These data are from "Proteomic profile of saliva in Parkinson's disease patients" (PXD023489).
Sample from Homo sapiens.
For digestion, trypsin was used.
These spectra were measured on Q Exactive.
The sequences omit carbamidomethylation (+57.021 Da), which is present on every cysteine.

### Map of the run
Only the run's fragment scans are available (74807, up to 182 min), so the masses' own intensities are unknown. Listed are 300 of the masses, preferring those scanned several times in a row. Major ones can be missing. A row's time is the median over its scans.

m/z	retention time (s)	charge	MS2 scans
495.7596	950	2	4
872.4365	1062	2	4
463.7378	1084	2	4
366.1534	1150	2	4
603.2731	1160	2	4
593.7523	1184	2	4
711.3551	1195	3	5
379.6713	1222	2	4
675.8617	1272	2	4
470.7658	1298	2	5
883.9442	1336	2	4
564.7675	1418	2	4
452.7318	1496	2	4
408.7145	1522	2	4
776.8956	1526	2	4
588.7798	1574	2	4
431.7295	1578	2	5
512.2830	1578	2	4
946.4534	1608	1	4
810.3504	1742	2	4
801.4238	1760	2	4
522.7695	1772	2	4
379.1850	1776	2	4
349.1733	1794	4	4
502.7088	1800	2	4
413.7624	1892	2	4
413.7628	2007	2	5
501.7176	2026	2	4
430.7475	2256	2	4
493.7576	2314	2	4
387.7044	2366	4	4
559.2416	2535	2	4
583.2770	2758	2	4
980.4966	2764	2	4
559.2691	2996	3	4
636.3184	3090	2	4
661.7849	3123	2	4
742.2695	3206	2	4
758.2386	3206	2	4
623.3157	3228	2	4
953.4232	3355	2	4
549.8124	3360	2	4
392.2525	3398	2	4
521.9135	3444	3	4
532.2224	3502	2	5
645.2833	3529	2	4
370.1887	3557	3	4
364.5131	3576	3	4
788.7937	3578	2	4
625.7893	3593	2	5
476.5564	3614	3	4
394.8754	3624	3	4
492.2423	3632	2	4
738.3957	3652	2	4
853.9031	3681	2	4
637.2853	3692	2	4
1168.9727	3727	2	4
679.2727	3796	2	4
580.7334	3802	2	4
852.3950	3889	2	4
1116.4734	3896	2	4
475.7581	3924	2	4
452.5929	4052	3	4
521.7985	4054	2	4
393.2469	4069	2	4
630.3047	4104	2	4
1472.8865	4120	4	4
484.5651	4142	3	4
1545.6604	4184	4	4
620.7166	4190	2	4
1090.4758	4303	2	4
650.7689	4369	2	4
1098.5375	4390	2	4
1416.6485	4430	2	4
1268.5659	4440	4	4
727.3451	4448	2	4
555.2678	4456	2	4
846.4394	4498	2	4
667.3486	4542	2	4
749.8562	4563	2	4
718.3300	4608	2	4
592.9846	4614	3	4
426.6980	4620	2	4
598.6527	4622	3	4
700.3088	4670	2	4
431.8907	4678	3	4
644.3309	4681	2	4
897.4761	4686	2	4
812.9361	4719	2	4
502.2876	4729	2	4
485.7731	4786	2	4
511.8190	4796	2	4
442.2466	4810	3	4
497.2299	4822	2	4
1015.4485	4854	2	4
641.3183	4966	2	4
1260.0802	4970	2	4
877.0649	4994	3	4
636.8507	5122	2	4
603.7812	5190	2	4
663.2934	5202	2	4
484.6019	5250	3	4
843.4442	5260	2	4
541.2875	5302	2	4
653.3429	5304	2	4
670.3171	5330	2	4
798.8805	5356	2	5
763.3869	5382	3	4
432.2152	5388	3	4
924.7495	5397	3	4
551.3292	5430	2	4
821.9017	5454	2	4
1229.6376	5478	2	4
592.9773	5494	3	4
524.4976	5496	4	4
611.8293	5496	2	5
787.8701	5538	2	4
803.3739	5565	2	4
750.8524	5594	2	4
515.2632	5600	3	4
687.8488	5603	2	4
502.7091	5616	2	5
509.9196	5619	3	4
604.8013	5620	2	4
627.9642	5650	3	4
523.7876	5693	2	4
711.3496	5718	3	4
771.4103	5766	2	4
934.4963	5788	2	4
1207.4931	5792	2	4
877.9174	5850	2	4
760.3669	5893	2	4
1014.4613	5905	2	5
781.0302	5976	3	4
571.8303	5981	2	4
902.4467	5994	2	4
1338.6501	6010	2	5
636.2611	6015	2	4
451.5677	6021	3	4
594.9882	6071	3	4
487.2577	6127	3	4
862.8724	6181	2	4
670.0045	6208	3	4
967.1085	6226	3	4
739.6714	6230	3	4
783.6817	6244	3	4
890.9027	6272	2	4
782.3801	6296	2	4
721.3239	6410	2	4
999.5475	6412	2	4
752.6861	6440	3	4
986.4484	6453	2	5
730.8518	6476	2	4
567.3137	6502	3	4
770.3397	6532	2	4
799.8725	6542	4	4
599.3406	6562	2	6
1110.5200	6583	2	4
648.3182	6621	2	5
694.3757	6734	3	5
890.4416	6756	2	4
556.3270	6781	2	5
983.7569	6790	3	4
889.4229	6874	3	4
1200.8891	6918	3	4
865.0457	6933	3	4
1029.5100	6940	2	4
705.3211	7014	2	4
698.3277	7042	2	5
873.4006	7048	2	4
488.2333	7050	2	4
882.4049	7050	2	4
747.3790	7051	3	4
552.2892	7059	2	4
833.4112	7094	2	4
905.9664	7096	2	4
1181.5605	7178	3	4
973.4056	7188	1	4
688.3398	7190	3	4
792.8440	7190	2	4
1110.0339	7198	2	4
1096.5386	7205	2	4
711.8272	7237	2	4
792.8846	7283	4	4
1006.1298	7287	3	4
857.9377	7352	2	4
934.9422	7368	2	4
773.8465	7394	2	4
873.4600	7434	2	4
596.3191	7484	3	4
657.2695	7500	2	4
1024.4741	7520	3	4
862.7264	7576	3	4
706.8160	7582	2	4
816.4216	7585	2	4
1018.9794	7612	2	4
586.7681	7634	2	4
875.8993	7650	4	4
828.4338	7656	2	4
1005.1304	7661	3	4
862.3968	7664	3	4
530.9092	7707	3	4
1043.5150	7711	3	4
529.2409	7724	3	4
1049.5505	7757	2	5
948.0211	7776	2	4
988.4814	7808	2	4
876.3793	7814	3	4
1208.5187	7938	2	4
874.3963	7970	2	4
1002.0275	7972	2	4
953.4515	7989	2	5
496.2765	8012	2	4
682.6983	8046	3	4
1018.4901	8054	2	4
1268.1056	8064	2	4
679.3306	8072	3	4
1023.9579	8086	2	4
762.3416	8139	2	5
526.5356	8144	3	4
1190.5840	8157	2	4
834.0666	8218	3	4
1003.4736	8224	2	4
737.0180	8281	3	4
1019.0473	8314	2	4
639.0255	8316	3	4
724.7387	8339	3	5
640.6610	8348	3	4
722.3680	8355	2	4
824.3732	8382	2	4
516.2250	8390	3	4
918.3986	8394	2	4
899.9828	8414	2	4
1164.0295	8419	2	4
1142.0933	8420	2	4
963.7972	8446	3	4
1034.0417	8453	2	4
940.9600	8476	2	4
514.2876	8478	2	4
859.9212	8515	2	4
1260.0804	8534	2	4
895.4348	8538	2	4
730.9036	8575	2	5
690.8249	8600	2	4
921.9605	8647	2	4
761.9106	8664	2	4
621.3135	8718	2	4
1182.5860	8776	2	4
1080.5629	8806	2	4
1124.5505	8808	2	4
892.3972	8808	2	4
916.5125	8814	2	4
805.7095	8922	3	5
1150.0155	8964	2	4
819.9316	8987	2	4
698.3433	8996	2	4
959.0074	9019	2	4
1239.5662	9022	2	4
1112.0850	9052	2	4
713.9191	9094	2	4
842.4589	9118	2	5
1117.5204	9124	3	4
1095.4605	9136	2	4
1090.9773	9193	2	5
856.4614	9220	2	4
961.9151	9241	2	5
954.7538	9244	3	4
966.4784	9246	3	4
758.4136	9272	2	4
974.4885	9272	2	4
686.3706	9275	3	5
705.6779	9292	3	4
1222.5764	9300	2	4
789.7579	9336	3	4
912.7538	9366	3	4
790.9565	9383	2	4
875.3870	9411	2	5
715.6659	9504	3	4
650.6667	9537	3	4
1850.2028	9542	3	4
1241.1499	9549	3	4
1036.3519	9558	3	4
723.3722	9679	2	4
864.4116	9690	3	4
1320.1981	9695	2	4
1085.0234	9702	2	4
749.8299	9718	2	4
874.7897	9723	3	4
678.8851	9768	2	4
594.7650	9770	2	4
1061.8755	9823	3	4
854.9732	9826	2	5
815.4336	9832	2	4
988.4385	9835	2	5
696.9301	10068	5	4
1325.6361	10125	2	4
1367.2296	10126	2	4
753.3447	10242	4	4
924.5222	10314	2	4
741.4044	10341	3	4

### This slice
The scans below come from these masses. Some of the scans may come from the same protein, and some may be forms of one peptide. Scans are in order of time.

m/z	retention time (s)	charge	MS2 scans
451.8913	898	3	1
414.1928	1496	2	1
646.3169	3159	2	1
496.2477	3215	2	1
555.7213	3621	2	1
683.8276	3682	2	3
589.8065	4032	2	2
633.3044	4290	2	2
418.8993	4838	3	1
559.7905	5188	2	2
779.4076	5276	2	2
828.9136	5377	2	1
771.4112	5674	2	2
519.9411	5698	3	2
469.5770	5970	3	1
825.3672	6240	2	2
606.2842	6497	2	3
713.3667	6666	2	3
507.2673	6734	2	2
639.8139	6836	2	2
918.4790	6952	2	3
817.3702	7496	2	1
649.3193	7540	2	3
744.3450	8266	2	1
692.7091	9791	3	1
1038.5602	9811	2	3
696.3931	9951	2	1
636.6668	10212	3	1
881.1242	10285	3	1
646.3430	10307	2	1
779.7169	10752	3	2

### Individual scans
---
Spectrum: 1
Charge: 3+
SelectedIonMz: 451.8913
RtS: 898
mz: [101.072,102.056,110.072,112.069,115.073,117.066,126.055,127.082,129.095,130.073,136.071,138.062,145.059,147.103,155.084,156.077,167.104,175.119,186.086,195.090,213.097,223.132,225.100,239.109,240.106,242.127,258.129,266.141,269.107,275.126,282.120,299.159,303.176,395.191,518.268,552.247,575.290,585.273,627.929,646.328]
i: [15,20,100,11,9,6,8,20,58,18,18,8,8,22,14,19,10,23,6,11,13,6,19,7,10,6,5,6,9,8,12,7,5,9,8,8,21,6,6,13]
What each peak is: 101.072 Q immonium | 110.072 H immonium | 117.066 a2 | 145.059 b2 | 175.119 y1 | 282.120 b3 | 303.176 y2 | 518.268 y4 | 575.290 y5 | 646.328 y6
Putative peptide: SGHIQGQAGSQQR (0.99)
Source protein: Filaggrin-2 (FLG2, Q5D862)

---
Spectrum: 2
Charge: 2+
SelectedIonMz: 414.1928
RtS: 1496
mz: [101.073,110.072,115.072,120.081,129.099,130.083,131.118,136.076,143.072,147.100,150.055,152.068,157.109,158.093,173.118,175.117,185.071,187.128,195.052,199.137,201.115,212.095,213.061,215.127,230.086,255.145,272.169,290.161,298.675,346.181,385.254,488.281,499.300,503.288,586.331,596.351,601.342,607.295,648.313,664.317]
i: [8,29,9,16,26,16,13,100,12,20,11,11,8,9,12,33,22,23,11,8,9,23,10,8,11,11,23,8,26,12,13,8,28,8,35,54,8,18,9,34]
What each peak is: 120.081 F immonium | 136.076 Y immonium | 157.109 y1-H2O | 158.093 y1-NH3 | 175.117 y1 | 346.181 y4 | 607.295 y7 | 664.317 y8
Putative peptide: YGGGFGGGR (0.99)
Source protein: Keratin, type II cytoskeletal 2 oral (KRT76, Q01546) (or a close relative)

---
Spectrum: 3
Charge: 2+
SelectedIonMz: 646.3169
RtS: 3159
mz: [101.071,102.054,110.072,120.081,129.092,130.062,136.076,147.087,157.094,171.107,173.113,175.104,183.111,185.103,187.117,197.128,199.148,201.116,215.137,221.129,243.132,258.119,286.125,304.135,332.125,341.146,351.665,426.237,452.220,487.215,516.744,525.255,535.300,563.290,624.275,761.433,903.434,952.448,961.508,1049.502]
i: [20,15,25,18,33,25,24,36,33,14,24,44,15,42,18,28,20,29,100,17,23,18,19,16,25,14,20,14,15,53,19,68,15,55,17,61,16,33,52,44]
What each peak is: 101.071 Q immonium | 102.054 a1 | 110.072 H immonium | 215.137 a2 | 243.132 b2 | 341.146 int PNE | 426.237 int PSLQ | 487.215 y4 | 516.744 y9-NH3^2 | 525.255 y9^2 | 624.275 y5 | 952.448 y8 | 1049.502 y9
Putative peptide: ELPSLQHPNEQ (0.50)
Source protein: Extracellular matrix protein 1 (ECM1, Q16610), if the peptide is right

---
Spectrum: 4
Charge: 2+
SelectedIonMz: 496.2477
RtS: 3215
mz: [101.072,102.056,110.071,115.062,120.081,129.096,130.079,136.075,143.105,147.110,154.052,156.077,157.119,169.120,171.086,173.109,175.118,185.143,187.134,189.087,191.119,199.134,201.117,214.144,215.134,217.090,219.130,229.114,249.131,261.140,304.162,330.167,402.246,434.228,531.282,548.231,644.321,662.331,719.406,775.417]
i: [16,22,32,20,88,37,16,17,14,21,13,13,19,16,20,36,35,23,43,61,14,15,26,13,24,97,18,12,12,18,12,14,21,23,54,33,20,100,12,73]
What each peak is: 102.056 E immonium | 175.118 y1 | 189.087 a2 | 330.167 b3 | 402.246 y3 | 531.282 y4 | 644.321 y5-H2O | 662.331 y5 | 775.417 y6
Putative peptide: SEIMELNR (0.99)
Source protein: Keratin, type II cytoskeletal 2 oral (KRT76, Q01546) (or a close relative)

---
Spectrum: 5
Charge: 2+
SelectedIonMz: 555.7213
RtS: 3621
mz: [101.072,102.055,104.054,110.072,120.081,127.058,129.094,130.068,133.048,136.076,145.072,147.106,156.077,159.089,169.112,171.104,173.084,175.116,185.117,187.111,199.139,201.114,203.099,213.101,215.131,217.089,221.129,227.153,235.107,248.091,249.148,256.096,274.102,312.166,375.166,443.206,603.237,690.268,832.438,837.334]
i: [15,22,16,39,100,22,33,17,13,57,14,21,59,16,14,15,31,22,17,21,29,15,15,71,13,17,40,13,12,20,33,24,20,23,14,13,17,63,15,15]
What each peak is: 104.054 M immonium | 110.072 H immonium | 120.081 F immonium | 156.077 y1 | 213.101 y2 | 235.107 int FS | 274.102 b3 | 312.166 y3 | 443.206 y4 | 603.237 y5 | 690.268 y6 | 837.334 y7
Putative peptide: GDTFSCMVGH (0.99)
Source protein: Immunoglobulin heavy constant alpha 1 (IGHA1, P01876)

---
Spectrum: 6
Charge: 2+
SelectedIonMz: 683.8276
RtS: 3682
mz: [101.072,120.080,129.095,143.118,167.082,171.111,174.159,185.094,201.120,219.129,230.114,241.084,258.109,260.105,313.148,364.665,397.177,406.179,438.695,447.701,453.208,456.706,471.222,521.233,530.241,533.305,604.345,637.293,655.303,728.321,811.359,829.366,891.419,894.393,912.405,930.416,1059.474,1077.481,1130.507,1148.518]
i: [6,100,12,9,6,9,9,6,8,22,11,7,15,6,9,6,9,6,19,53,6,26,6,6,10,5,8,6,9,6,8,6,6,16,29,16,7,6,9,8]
What each peak is: 101.072 a1 | 120.080 F immonium | 143.118 int AV-CO | 167.082 int PS-H2O | 171.111 int AV | 185.094 int PS | 201.120 y2-H2O | 230.114 a2 | 241.084 b2-NH3 | 258.109 b2 | 313.148 int PSQ | 471.222 int PSQGT | 728.321 b7 | 811.359 b8-H2O | 829.366 b8 | 912.405 b9-H2O | 930.416 b9 | 1059.474 b10-H2O | 1077.481 b10 | 1130.507 b11-H2O | 1148.518 b11
Putative peptide: QEPSQGTTTFAVT (0.99)
Source protein: Immunoglobulin heavy constant alpha 1 (IGHA1, P01876)

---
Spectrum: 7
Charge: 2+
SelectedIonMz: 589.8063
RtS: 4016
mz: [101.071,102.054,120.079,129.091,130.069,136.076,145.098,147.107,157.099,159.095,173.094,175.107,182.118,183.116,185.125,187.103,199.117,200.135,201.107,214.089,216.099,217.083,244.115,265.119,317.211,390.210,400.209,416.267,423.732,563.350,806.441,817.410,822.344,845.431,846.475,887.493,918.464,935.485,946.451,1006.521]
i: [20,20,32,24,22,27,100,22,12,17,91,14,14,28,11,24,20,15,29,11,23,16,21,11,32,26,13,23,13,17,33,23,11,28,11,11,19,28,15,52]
What each peak is: 102.054 E immonium | 120.079 F immonium | 145.098 a2 | 173.094 b2 | 563.350 y5 | 806.441 y7 | 918.464 y8-NH3 | 935.485 y8 | 1006.521 y9
Putative peptide: TAAENEFVGLK (0.90)
Source protein: Keratin, type II cytoskeletal 2 oral (KRT76, Q01546) (or a close relative)

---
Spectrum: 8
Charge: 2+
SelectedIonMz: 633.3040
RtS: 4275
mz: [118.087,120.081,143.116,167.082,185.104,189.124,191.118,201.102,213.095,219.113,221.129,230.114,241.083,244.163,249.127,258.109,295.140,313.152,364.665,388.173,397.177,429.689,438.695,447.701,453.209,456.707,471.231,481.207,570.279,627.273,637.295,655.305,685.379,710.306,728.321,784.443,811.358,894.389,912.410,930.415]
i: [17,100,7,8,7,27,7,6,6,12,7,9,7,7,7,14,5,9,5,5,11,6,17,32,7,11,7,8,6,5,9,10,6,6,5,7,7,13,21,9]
Compared with scan 6, the neutral mass is about 101.05 Da lighter. Recurring here: scan 6's b2, b7 and b9.
What each peak is: 118.087 y1 | 120.081 F immonium | 189.124 y2 | 191.118 int FA-CO | 219.113 int FA | 230.114 a2 | 241.083 b2-NH3 | 258.109 b2 | 295.140 int PSQ-H2O | 313.152 int PSQ | 627.273 b6 | 710.306 b7-H2O | 728.321 b7 | 811.358 b8-H2O | 912.410 b9-H2O | 930.415 b9
Putative peptide: QEPSQGTTTFAV (0.99)
Source protein: Immunoglobulin heavy constant alpha 1 (IGHA1, P01876)

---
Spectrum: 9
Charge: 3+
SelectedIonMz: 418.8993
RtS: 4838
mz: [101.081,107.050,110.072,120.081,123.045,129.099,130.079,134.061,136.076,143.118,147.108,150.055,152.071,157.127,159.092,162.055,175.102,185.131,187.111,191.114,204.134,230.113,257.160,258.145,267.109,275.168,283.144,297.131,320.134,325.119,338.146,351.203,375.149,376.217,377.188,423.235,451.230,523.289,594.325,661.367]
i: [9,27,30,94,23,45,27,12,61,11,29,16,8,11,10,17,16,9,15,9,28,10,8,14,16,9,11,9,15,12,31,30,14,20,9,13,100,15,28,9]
What each peak is: 110.072 H immonium | 120.081 F immonium | 134.061 b2^2 | 230.113 int TQ | 257.160 y2-H2O | 258.145 y2-NH3 | 267.109 b2 | 275.168 y2 | 320.134 b3-H2O | 338.146 b3 | 376.217 y3 | 423.235 a4 | 451.230 b4 | 523.289 y4 | 594.325 y5 | 661.367 b6
Putative peptide: HEALPLAFTQK (0.99)
Source protein: Immunoglobulin heavy constant alpha 1 (IGHA1, P01876) (or a close relative)

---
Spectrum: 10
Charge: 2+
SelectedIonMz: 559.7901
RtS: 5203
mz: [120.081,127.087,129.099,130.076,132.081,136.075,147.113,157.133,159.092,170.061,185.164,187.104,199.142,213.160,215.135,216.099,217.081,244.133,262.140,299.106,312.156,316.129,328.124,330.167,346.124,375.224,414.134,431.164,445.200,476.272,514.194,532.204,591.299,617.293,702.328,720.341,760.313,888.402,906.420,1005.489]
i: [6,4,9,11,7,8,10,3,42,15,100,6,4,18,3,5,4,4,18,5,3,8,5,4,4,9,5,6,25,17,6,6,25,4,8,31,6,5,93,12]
What each peak is: 147.113 y1 | 159.092 W immonium | 185.164 a2 | 213.160 b2 | 217.081 int DT | 262.140 y2 | 312.156 int DTL-H2O | 316.129 int WE | 330.167 int DTL | 346.124 int EDT | 375.224 y3 | 445.200 y7-NH3^2 | 476.272 y4 | 532.204 int WEDT | 591.299 y5 | 702.328 y6-H2O | 720.341 y6 | 888.402 y7-H2O | 906.420 y7 | 1005.489 y8
Putative peptide: LVWEDTLDK (0.99)
Source protein: a variant or close relative of Extracellular matrix protein 1 (ECM1, Q16610)

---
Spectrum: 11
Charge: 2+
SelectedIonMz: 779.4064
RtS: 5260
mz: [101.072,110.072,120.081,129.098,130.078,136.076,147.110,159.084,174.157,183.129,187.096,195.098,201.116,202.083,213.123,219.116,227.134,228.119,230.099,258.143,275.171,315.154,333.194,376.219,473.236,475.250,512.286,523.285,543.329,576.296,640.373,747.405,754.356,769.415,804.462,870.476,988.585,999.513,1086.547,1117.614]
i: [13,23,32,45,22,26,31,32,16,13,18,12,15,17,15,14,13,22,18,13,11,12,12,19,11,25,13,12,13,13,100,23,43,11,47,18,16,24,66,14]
Against scan 9, the neutral mass is about 303.12 Da heavier. The peaks in common include that scan's y2, y3 and y4. Moved by the same mass: scan 9's b4 to 754.356 (b7 here).
What each peak is: 101.072 Q immonium | 110.072 H immonium | 120.081 F immonium | 147.110 y1 | 219.116 a2 | 258.143 y2-NH3 | 275.171 y2 | 376.219 y3 | 523.285 y4 | 747.405 precursor-CH4SO^2 | 754.356 b7 | 804.462 y7 | 988.585 y9 | 1117.614 y10
Putative peptide: M[Oxidation]VGHEALPLAFTQK (0.98)
Source protein: Immunoglobulin heavy constant alpha 1 (IGHA1, P01876) (or a close relative)

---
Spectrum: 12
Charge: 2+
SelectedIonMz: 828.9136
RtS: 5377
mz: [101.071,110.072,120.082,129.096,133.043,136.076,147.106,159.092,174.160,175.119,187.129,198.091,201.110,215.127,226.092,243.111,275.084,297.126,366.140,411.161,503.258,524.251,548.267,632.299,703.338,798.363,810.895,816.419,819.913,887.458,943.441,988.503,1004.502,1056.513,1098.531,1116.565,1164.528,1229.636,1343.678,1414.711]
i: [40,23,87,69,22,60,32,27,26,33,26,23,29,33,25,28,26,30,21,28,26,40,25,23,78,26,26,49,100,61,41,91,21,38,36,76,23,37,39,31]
What each peak is: 101.071 a1 | 175.119 y1 | 243.111 b2 | 411.161 b4-NH3 | 503.258 y4 | 524.251 b5-NH3 | 632.299 y5 | 703.338 y6 | 816.419 y7 | 819.913 precursor-H2O^2 | 887.458 y8 | 988.503 y9 | 1116.565 y10 | 1229.636 y11 | 1343.678 y12 | 1414.711 y13
Putative peptide: QNANLQTAIAEAEQR (0.90)
Source protein: Keratin, type II cytoskeletal 2 oral (KRT76, Q01546) (or a close relative)

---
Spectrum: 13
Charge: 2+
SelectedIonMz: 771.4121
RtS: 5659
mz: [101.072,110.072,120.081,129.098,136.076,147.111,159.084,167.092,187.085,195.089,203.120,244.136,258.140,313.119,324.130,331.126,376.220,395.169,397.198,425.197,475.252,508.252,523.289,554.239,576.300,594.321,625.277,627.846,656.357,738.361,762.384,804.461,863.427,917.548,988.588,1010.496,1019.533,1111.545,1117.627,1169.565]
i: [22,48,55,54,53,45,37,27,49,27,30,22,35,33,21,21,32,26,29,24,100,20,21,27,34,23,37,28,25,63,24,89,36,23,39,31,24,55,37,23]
Compared with scan 11, the neutral mass is about 15.99 Da lighter. Shared peaks include scan 11's y1, y3, y4, y7, y9 and y10. Shifted by that mass: scan 11's b7 to 738.361.
What each peak is: 101.072 Q immonium | 110.072 H immonium | 120.081 F immonium | 147.111 y1 | 167.092 int GH-CO | 195.089 int GH | 203.120 a2 | 324.130 int GHE | 376.220 y3 | 395.169 int GHEA | 425.197 b4 | 523.289 y4 | 554.239 b5 | 594.321 y5 | 625.277 b6 | 627.846 y11^2 | 656.357 y12^2 | 738.361 b7 | 804.461 y7 | 917.548 y8 | 988.588 y9 | 1019.533 b10 | 1117.627 y10
Putative peptide: MVGHEALPLAFTQK (0.99)
Source protein: Immunoglobulin heavy constant alpha 1 (IGHA1, P01876) (or a close relative)

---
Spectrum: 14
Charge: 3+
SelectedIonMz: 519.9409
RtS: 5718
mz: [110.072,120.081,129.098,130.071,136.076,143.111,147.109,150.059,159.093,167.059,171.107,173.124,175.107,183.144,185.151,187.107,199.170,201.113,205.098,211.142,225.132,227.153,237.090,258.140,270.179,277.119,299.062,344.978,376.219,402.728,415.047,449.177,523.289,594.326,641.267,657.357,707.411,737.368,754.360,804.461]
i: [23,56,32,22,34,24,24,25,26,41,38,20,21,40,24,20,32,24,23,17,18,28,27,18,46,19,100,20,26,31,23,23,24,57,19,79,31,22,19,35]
The same neutral mass as scan 11, in a different charge state, but 8 min later. The peaks in common include that scan's b7, y3, y4 and y7.
What each peak is: 110.072 H immonium | 120.081 F immonium | 376.219 y3 | 523.289 y4 | 594.326 y5 | 641.267 b6 | 707.411 y6 | 754.360 b7 | 804.461 y7
Putative peptide: M[Oxidation]VGHEALPLAFTQK (0.90)
Source protein: Immunoglobulin heavy constant alpha 1 (IGHA1, P01876) (or a close relative)

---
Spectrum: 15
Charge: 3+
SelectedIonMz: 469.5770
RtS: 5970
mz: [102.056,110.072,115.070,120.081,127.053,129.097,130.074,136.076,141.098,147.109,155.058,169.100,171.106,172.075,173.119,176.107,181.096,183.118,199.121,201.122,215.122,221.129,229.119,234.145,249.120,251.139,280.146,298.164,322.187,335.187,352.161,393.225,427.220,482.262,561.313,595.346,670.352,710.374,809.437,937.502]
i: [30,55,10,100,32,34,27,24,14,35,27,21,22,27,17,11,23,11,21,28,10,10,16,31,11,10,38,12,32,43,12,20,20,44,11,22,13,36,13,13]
What each peak is: 102.056 E immonium | 120.081 F immonium | 234.145 y2 | 352.161 b4-H2O | 427.220 int PTVE | 482.262 y4 | 595.346 y5 | 710.374 y6 | 809.437 y7
Putative peptide: GNPTVEVDLFTSK (0.99)
Source protein: Alpha-enolase (ENO1, P06733)

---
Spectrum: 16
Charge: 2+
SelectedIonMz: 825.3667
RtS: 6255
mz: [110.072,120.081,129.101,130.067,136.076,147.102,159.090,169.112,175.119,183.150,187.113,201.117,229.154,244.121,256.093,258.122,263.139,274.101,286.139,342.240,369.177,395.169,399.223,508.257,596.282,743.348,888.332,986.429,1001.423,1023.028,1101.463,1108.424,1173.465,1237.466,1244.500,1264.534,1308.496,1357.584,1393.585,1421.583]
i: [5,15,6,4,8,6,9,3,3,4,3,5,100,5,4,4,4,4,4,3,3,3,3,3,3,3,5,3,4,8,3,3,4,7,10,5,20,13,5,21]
What each peak is: 110.072 H immonium | 120.081 F immonium | 229.154 y2 | 256.093 b3-H2O | 274.101 b3 | 342.240 y3 | 395.169 int GHEA | 1108.424 b10 | 1173.465 b11-CH4SO | 1237.466 b11 | 1244.500 b12-CH4SO | 1308.496 b12 | 1357.584 b13-CH4SO | 1393.585 a13 | 1421.583 b13
Putative peptide: GDTFSCM[Oxidation]VGHEALPL (0.70)
Source protein: Immunoglobulin heavy constant alpha 1 (IGHA1, P01876), if the peptide is right

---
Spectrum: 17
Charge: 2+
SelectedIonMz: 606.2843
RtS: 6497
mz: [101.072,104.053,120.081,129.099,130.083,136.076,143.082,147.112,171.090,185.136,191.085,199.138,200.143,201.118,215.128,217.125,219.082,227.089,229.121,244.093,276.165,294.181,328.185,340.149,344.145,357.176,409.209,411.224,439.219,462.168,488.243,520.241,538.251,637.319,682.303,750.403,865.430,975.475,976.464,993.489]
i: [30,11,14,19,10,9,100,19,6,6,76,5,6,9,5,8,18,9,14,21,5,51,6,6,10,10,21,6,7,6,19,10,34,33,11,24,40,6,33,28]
What each peak is: 101.072 Q immonium | 104.053 M immonium | 120.081 F immonium | 147.112 y1 | 191.085 a2 | 219.082 b2 | 244.093 int QD | 294.181 y2 | 328.185 int DLV | 344.145 int VED | 357.176 int QDL | 409.209 y3 | 462.168 b4 | 488.243 y8-H2O^2 | 520.241 y4-H2O | 538.251 y4 | 637.319 y5 | 750.403 y6 | 865.430 y7 | 975.475 y8-H2O | 976.464 y8-NH3 | 993.489 y8
Putative peptide: SMQDLVEDFK (0.99)
Source protein: Keratin, type II cytoskeletal 2 oral (KRT76, Q01546) (or a close relative)

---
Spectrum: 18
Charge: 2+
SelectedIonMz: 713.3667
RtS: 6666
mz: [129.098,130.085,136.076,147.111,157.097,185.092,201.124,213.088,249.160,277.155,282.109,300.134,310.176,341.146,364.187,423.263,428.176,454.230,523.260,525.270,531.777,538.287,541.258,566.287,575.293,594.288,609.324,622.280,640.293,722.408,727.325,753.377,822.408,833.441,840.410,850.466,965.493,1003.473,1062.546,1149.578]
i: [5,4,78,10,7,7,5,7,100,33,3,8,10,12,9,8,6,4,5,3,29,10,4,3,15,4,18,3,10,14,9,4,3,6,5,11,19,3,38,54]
What each peak is: 130.085 y1-NH3 | 136.076 Y immonium | 147.111 y1 | 157.097 int SP-CO | 185.092 int SP | 201.124 int IS | 213.088 int PD | 249.160 a2 | 277.155 b2 | 310.176 y2 | 341.146 int PDQ | 364.187 b3 | 423.263 y3 | 428.176 int SPDQ | 454.230 int PDQL | 523.260 y9-NH3^2 | 525.270 int PDQLA | 531.777 y9^2 | 538.287 y4 | 566.287 y10-H2O^2 | 575.293 y10^2 | 609.324 y5 | 640.293 int PDQLAD | 722.408 y6 | 833.441 y7-NH3 | 850.466 y7 | 965.493 y8 | 1003.473 b9 | 1062.546 y9 | 1149.578 y10
Putative peptide: YISPDQLADLYK (0.99)
Source protein: Alpha-enolase (ENO1, P06733)

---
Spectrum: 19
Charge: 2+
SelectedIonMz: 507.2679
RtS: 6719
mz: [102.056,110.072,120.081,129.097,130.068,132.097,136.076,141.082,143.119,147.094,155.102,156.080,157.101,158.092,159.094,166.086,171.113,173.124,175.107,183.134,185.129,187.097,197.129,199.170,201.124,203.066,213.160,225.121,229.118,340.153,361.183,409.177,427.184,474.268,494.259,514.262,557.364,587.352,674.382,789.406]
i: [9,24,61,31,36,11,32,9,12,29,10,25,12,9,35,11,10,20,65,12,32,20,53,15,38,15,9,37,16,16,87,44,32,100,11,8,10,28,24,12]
What each peak is: 102.056 E immonium | 143.119 int LG-CO | 158.092 y1-NH3 | 171.113 int LG | 197.129 a2 | 201.124 int SL | 203.066 int DS | 225.121 b2 | 229.118 int LD | 340.153 b3 | 361.183 y3 | 409.177 b4-H2O | 427.184 b4 | 474.268 y4 | 587.352 y5 | 674.382 y6 | 789.406 y7
Putative peptide: [Gln->pyro-Glu]-QLDSLLGER (0.99)
Source protein: Keratin, type II cytoskeletal 2 oral (KRT76, Q01546) (or a close relative)

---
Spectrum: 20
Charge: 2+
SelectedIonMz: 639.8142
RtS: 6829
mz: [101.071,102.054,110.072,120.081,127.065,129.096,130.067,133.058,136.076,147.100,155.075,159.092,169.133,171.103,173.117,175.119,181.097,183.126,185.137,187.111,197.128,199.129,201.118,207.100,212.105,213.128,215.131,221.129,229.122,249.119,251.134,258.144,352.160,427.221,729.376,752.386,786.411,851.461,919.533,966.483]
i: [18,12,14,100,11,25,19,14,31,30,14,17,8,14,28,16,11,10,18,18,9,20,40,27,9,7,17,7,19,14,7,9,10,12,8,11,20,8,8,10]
What each peak is: 102.054 E immonium | 120.081 F immonium | 207.100 y2 | 352.160 b4-H2O
Putative peptide: GNPTVEVDLFTS (0.55)
Source protein: Alpha-enolase (ENO1, P06733), if the peptide is right

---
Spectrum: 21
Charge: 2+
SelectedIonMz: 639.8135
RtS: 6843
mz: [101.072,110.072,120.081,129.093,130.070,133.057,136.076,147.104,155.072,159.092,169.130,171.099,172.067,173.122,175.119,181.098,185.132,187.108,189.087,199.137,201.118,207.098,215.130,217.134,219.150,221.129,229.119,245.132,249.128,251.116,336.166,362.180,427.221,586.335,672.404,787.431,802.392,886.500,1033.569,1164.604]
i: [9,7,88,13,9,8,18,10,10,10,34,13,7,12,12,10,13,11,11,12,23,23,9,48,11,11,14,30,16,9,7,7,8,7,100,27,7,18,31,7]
What each peak is: 120.081 F immonium | 189.087 y2-H2O | 207.098 y2 | 251.116 b3-H2O
Putative peptide: GNPTVEVDLFTS (0.60)
Source protein: Alpha-enolase (ENO1, P06733), if the peptide is right

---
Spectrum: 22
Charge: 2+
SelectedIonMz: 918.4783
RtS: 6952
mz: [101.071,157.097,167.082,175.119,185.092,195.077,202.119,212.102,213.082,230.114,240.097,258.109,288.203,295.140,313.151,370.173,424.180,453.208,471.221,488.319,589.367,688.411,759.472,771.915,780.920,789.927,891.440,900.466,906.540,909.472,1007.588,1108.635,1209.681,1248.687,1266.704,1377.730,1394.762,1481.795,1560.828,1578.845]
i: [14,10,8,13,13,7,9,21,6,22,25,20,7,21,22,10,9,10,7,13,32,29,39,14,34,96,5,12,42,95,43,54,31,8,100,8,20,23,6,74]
What each peak is: 101.071 a1 | 157.097 int PS-CO | 167.082 int PS-H2O | 175.119 y1 | 185.092 int PS | 230.114 a2 | 240.097 b2-H2O | 258.109 b2 | 288.203 y2 | 295.140 int PSQ-H2O | 313.151 int PSQ | 370.173 int PSQG | 424.180 b4-H2O | 471.221 int PSQGT | 488.319 y4 | 589.367 y5 | 759.472 y7 | 780.920 y15-H2O^2 | 789.927 y15^2 | 906.540 y8 | 909.472 precursor-H2O^2 | 1007.588 y9 | 1108.635 y10 | 1209.681 y11 | 1248.687 y12-H2O | 1266.704 y12 | 1377.730 y13-NH3 | 1394.762 y13 | 1481.795 y14 | 1560.828 y15-H2O | 1578.845 y15
Putative peptide: QEPSQGTTTFAVTSILR (0.99)
Source protein: Immunoglobulin heavy constant alpha 1 (IGHA1, P01876)

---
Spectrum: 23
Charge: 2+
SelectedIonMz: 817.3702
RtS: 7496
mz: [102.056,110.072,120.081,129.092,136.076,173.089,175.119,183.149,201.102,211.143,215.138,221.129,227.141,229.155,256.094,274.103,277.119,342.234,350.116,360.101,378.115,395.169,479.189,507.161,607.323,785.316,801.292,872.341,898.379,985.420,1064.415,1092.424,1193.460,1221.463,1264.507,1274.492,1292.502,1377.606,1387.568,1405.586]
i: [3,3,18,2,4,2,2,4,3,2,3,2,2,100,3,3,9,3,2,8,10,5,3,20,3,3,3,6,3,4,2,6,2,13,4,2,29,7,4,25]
What each peak is: 102.056 E immonium | 110.072 H immonium | 120.081 F immonium | 211.143 y2-H2O | 229.155 y2 | 256.094 b3-H2O | 274.103 b3 | 342.234 y3 | 395.169 int GHEA | 1092.424 b10 | 1221.463 b11 | 1264.507 a12 | 1274.492 b12-H2O | 1292.502 b12 | 1387.568 b13-H2O | 1405.586 b13
Putative peptide: GDTFSCMVGHEALPL (0.85)
Source protein: Immunoglobulin heavy constant alpha 1 (IGHA1, P01876)

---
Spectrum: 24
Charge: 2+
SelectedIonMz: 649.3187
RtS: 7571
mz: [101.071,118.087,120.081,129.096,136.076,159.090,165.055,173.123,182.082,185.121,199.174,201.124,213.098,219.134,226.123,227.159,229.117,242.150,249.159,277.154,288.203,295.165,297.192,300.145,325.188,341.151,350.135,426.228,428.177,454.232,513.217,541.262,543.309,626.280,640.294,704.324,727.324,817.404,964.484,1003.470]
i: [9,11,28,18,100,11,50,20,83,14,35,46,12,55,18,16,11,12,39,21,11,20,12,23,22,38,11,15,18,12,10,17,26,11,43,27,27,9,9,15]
Compared with scan 18, this peptide measures about 128.10 Da lighter. Recurring here: that scan's b2 and b9. Shifted by that mass: scan 18's y2 to 182.082 (y1 here), y3 to 295.165 (y2 here).
What each peak is: 101.071 Q immonium | 136.076 Y immonium | 182.082 y1 | 249.159 a2 | 277.154 b2 | 295.165 y2 | 428.177 int SPDQ | 454.232 int PDQL | 640.294 int PDQLAD | 704.324 b6 | 817.404 b7 | 1003.470 b9
Putative peptide: YISPDQLADLY (0.99)
Source protein: Alpha-enolase (ENO1, P06733)

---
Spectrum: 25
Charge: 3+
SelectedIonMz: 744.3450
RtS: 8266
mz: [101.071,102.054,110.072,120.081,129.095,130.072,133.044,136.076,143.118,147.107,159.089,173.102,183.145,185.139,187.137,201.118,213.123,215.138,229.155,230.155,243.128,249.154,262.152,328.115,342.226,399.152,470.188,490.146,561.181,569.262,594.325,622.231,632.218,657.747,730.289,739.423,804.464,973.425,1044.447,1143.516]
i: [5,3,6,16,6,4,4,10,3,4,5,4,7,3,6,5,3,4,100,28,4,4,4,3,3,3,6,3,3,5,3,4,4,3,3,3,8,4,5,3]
What each peak is: 101.071 Q immonium | 110.072 H immonium | 120.081 F immonium | 133.044 C(cam) immonium | 262.152 y4^2 | 594.325 y5 | 622.231 b11^2 | 657.747 b12^2 | 804.464 y7
Putative peptide: GDTFSCMVGHEALPLAFTQK with a sodium ion in place of a proton (+21.982 Da) (unlocalised) (0.40)
Source protein: Immunoglobulin heavy constant alpha 1 (IGHA1, P01876), if the peptide is right

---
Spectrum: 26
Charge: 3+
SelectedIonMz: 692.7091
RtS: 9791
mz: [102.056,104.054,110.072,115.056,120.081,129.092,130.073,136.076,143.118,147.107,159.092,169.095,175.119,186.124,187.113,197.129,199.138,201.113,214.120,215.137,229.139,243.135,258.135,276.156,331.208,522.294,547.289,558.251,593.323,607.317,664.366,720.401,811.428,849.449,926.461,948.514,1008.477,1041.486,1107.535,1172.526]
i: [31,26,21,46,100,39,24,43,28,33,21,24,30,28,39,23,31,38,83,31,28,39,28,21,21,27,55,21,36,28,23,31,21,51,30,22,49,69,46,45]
What each peak is: 102.056 E immonium | 110.072 H immonium | 120.081 F immonium | 214.120 y2-H2O | 547.289 y5 | 849.449 b17^2 | 1008.477 b10 | 1107.535 b11
Putative peptide: HIADLAGNSEVILPVPAFNV (0.55)
Source protein: Alpha-enolase (ENO1, P06733), if the peptide is right

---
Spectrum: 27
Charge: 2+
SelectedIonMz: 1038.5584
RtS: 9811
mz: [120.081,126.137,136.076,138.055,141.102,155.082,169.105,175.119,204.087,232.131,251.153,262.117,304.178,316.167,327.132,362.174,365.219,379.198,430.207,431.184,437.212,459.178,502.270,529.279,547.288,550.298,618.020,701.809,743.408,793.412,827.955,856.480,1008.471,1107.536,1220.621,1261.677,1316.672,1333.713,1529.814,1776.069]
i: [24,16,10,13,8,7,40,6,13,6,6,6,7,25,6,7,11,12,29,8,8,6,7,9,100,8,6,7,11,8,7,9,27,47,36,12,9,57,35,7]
What each peak is: 120.081 F immonium | 232.131 y2 | 251.153 b2 | 262.117 int FN | 304.178 b3-H2O | 316.167 int PAF | 362.174 y3-NH3 | 365.219 int PVPA | 379.198 y3 | 430.207 int PAFN | 437.212 b4 | 547.288 y5 | 550.298 b5 | 743.408 y7 | 856.480 y8 | 1008.471 b10 | 1107.536 b11 | 1220.621 b12 | 1316.672 b13-NH3 | 1333.713 b13 | 1529.814 b15
Putative peptide: HIADLAGNSEVILPVPAFNV (0.99)
Source protein: Alpha-enolase (ENO1, P06733)

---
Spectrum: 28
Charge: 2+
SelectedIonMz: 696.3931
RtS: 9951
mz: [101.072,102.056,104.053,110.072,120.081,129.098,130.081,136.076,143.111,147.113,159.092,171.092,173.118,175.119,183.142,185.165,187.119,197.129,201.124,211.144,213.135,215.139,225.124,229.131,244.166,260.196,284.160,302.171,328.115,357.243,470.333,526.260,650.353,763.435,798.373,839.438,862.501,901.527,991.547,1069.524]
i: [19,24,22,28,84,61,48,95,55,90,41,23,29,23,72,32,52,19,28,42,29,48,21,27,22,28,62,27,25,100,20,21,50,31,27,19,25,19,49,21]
What each peak is: 102.056 E immonium | 120.081 F immonium | 147.113 y1 | 260.196 y2 | 284.160 b3-H2O | 302.171 b3 | 650.353 y6 | 763.435 y7 | 862.501 y8 | 991.547 y9
Putative peptide: STLVEVLGGEFLK (0.98)
Source protein: Importin subunit beta-1 (KPNB1, Q14974)

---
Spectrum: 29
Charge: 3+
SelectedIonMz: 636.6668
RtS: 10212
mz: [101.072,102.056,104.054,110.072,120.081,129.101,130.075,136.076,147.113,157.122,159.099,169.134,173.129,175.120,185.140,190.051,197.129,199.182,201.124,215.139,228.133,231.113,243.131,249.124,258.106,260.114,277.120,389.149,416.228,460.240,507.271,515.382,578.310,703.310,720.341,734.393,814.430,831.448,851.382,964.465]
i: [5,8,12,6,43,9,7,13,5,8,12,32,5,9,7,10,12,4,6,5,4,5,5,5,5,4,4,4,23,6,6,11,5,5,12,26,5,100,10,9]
What each peak is: 101.072 Q immonium | 102.056 E immonium | 104.054 M immonium | 120.081 F immonium | 169.134 int PV-CO | 175.120 y1 | 197.129 int PV | 228.133 int VGA | 249.124 int EF-CO | 277.120 int EF | 389.149 int MQE | 416.228 y8^2 | 507.271 y4 | 578.310 y5 | 703.310 b6-NH3 | 720.341 b6 | 734.393 y7 | 814.430 y8-NH3 | 831.448 y8 | 851.382 b7 | 964.465 b8
Putative peptide: LAMQEFMILPVGAANFR (0.99)
Source protein: Alpha-enolase (ENO1, P06733)

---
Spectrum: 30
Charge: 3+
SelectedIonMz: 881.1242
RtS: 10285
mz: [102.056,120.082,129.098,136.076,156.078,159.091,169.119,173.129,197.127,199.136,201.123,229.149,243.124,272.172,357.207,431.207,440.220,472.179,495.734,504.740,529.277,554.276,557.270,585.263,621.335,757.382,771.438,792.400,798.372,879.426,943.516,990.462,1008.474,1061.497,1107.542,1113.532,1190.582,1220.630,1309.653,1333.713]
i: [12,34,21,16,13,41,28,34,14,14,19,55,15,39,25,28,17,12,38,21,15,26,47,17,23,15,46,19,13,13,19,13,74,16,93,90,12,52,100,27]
Against scan 27, this peptide measures about 565.25 Da heavier. Recurring here: scan 27's b10, b11, b12 and b13.
What each peak is: 102.056 E immonium | 120.082 F immonium | 156.078 y1 | 197.127 int PV | 440.220 b9^2 | 495.734 b10-H2O^2 | 504.740 b10^2 | 529.277 int PAFNV | 554.276 b11^2 | 621.335 b6 | 792.400 b8 | 879.426 b9 | 990.462 b10-H2O | 1008.474 b10 | 1107.542 b11 | 1220.630 b12 | 1333.713 b13
Putative peptide: HIADLAGNSEVILPVPAFNVINGGSH (0.90)
Source protein: Alpha-enolase (ENO1, P06733)

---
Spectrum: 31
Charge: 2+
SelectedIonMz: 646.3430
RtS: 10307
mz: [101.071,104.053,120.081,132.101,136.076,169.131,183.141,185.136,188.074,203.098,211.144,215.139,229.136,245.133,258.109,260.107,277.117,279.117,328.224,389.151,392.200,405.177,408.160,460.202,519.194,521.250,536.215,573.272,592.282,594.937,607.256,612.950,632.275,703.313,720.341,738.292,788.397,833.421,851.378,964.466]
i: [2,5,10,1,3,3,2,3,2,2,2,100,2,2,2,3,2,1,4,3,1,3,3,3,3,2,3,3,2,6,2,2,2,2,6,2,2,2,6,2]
Compared with scan 29, the neutral mass is about 616.31 Da lighter. Shared peaks include scan 29's b6, b7 and b8. Moved by the same mass: scan 29's y8 to 215.139 (y2 here).
What each peak is: 101.071 Q immonium | 104.053 M immonium | 120.081 F immonium | 211.144 int LP | 215.139 y2 | 245.133 int MI | 258.109 int QE | 260.107 int MQ | 277.117 int EF | 279.117 int FM | 328.224 y3 | 389.151 int MQE | 392.200 int FMI | 405.177 int QEF | 408.160 int EFM | 536.215 int MQEF | 573.272 b5 | 703.313 b6-NH3 | 720.341 b6 | 851.378 b7 | 964.466 b8
Putative peptide: LAMQEFMILPV (0.99)
Source protein: Alpha-enolase (ENO1, P06733) (or a close relative)

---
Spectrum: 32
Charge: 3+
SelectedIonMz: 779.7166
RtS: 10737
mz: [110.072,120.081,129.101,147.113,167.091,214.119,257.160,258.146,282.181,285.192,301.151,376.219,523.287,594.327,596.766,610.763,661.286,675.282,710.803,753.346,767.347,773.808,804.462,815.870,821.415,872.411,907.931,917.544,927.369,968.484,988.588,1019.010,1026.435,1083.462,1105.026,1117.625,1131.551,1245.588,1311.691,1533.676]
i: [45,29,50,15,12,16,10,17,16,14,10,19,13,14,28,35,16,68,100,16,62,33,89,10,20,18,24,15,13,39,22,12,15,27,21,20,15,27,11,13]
Relative to scan 13, the neutral mass is about 795.32 Da heavier. Recurring here: that scan's y1, y3, y4, y5, y7, y8, y9 and y10. Shifted by that mass: scan 13's b7 to 1533.676 (b14 here).
What each peak is: 110.072 H immonium | 120.081 F immonium | 129.101 y1-H2O | 147.113 y1 | 257.160 y2-H2O | 258.146 y2-NH3 | 282.181 int ALP | 301.151 b3 | 376.219 y3 | 523.287 y4 | 594.327 y5 | 610.763 b11^2 | 675.282 b12^2 | 710.803 b13^2 | 767.347 b14^2 | 804.462 y7 | 815.870 b15^2 | 872.411 b16^2 | 907.931 b17^2 | 917.544 y8 | 927.369 b8 | 968.484 y17^2 | 988.588 y9 | 1019.010 y18^2 | 1026.435 b9 | 1083.462 b10 | 1105.026 y20^2 | 1117.625 y10 | 1311.691 y12 | 1533.676 b14
Putative peptide: KGDTFSCMVGHEALPLAFTQK (0.99)
Source protein: Immunoglobulin heavy constant alpha 1 (IGHA1, P01876)

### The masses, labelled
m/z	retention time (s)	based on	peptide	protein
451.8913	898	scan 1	SGHIQGQAGSQQR	FLG2
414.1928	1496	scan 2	YGGGFGGGR	KRT76 (or a close relative)
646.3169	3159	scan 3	ELPSLQHPNEQ (only a guess)	ECM1, if the peptide is right
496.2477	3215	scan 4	SEIMELNR	KRT76 (or a close relative)
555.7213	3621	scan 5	GDTFSCMVGH	IGHA1
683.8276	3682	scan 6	QEPSQGTTTFAVT	IGHA1
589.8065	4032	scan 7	TAAENEFVGLK	KRT76 (or a close relative)
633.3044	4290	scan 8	QEPSQGTTTFAV	IGHA1
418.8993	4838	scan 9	HEALPLAFTQK	IGHA1 (or a close relative)
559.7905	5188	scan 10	LVWEDTLDK	a variant or close relative of ECM1
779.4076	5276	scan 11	M[Oxidation]VGHEALPLAFTQK	IGHA1 (or a close relative)
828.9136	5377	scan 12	QNANLQTAIAEAEQR	KRT76 (or a close relative)
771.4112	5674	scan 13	MVGHEALPLAFTQK	IGHA1 (or a close relative)
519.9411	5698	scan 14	M[Oxidation]VGHEALPLAFTQK	IGHA1 (or a close relative)
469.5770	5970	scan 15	GNPTVEVDLFTSK	ENO1
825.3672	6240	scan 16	GDTFSCM[Oxidation]VGHEALPL (uncertain)	IGHA1, if the peptide is right
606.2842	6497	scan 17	SMQDLVEDFK	KRT76 (or a close relative)
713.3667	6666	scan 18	YISPDQLADLYK	ENO1
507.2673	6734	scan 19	[Gln->pyro-Glu]-QLDSLLGER	KRT76 (or a close relative)
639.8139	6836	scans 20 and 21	GNPTVEVDLFTS (uncertain)	ENO1, if the peptide is right
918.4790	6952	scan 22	QEPSQGTTTFAVTSILR	IGHA1
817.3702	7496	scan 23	GDTFSCMVGHEALPL	IGHA1
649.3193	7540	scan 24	YISPDQLADLY	ENO1
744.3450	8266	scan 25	GDTFSCMVGHEALPLAFTQK + a sodium ion in place of a proton (+21.982 Da) (site open) (only a guess)	IGHA1, if the peptide is right
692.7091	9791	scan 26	HIADLAGNSEVILPVPAFNV (uncertain)	ENO1, if the peptide is right
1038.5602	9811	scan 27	HIADLAGNSEVILPVPAFNV	ENO1
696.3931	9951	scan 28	STLVEVLGGEFLK	KPNB1
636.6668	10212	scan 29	LAMQEFMILPVGAANFR	ENO1
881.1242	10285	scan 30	HIADLAGNSEVILPVPAFNVINGGSH	ENO1
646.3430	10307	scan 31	LAMQEFMILPV	ENO1 (or a close relative)
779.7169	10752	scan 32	KGDTFSCMVGHEALPLAFTQK	IGHA1

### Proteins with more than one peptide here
- Scans 2, 4, 7, 12, 17 and 19: 6 peptides of Keratin, type II cytoskeletal 2 oral (KRT76, Q01546). These scans cover residues 102-110, 244-252, 261-270, 281-291, 399-406 and 421-435 of its 638 residues.
- Scans 5, 6, 8, 9, 11, 13, 14, 22, 23 and 32: 8 peptides of Immunoglobulin heavy constant alpha 1 (IGHA1, P01876). These scans cover residues 283-299 and 307-327 of its 398 residues. 2 of the peptides could also come from a close relative. Scans 16 and 25 may belong here too.
- Scans 15, 18, 24, 27, 29, 30 and 31: 7 peptides of Alpha-enolase (ENO1, P06733). These scans cover residues 16-28, 133-158, 163-179 and 270-281 of its 434 residues. 1 of the peptides could also come from a close relative. Scans 20, 21 and 26 may belong here too.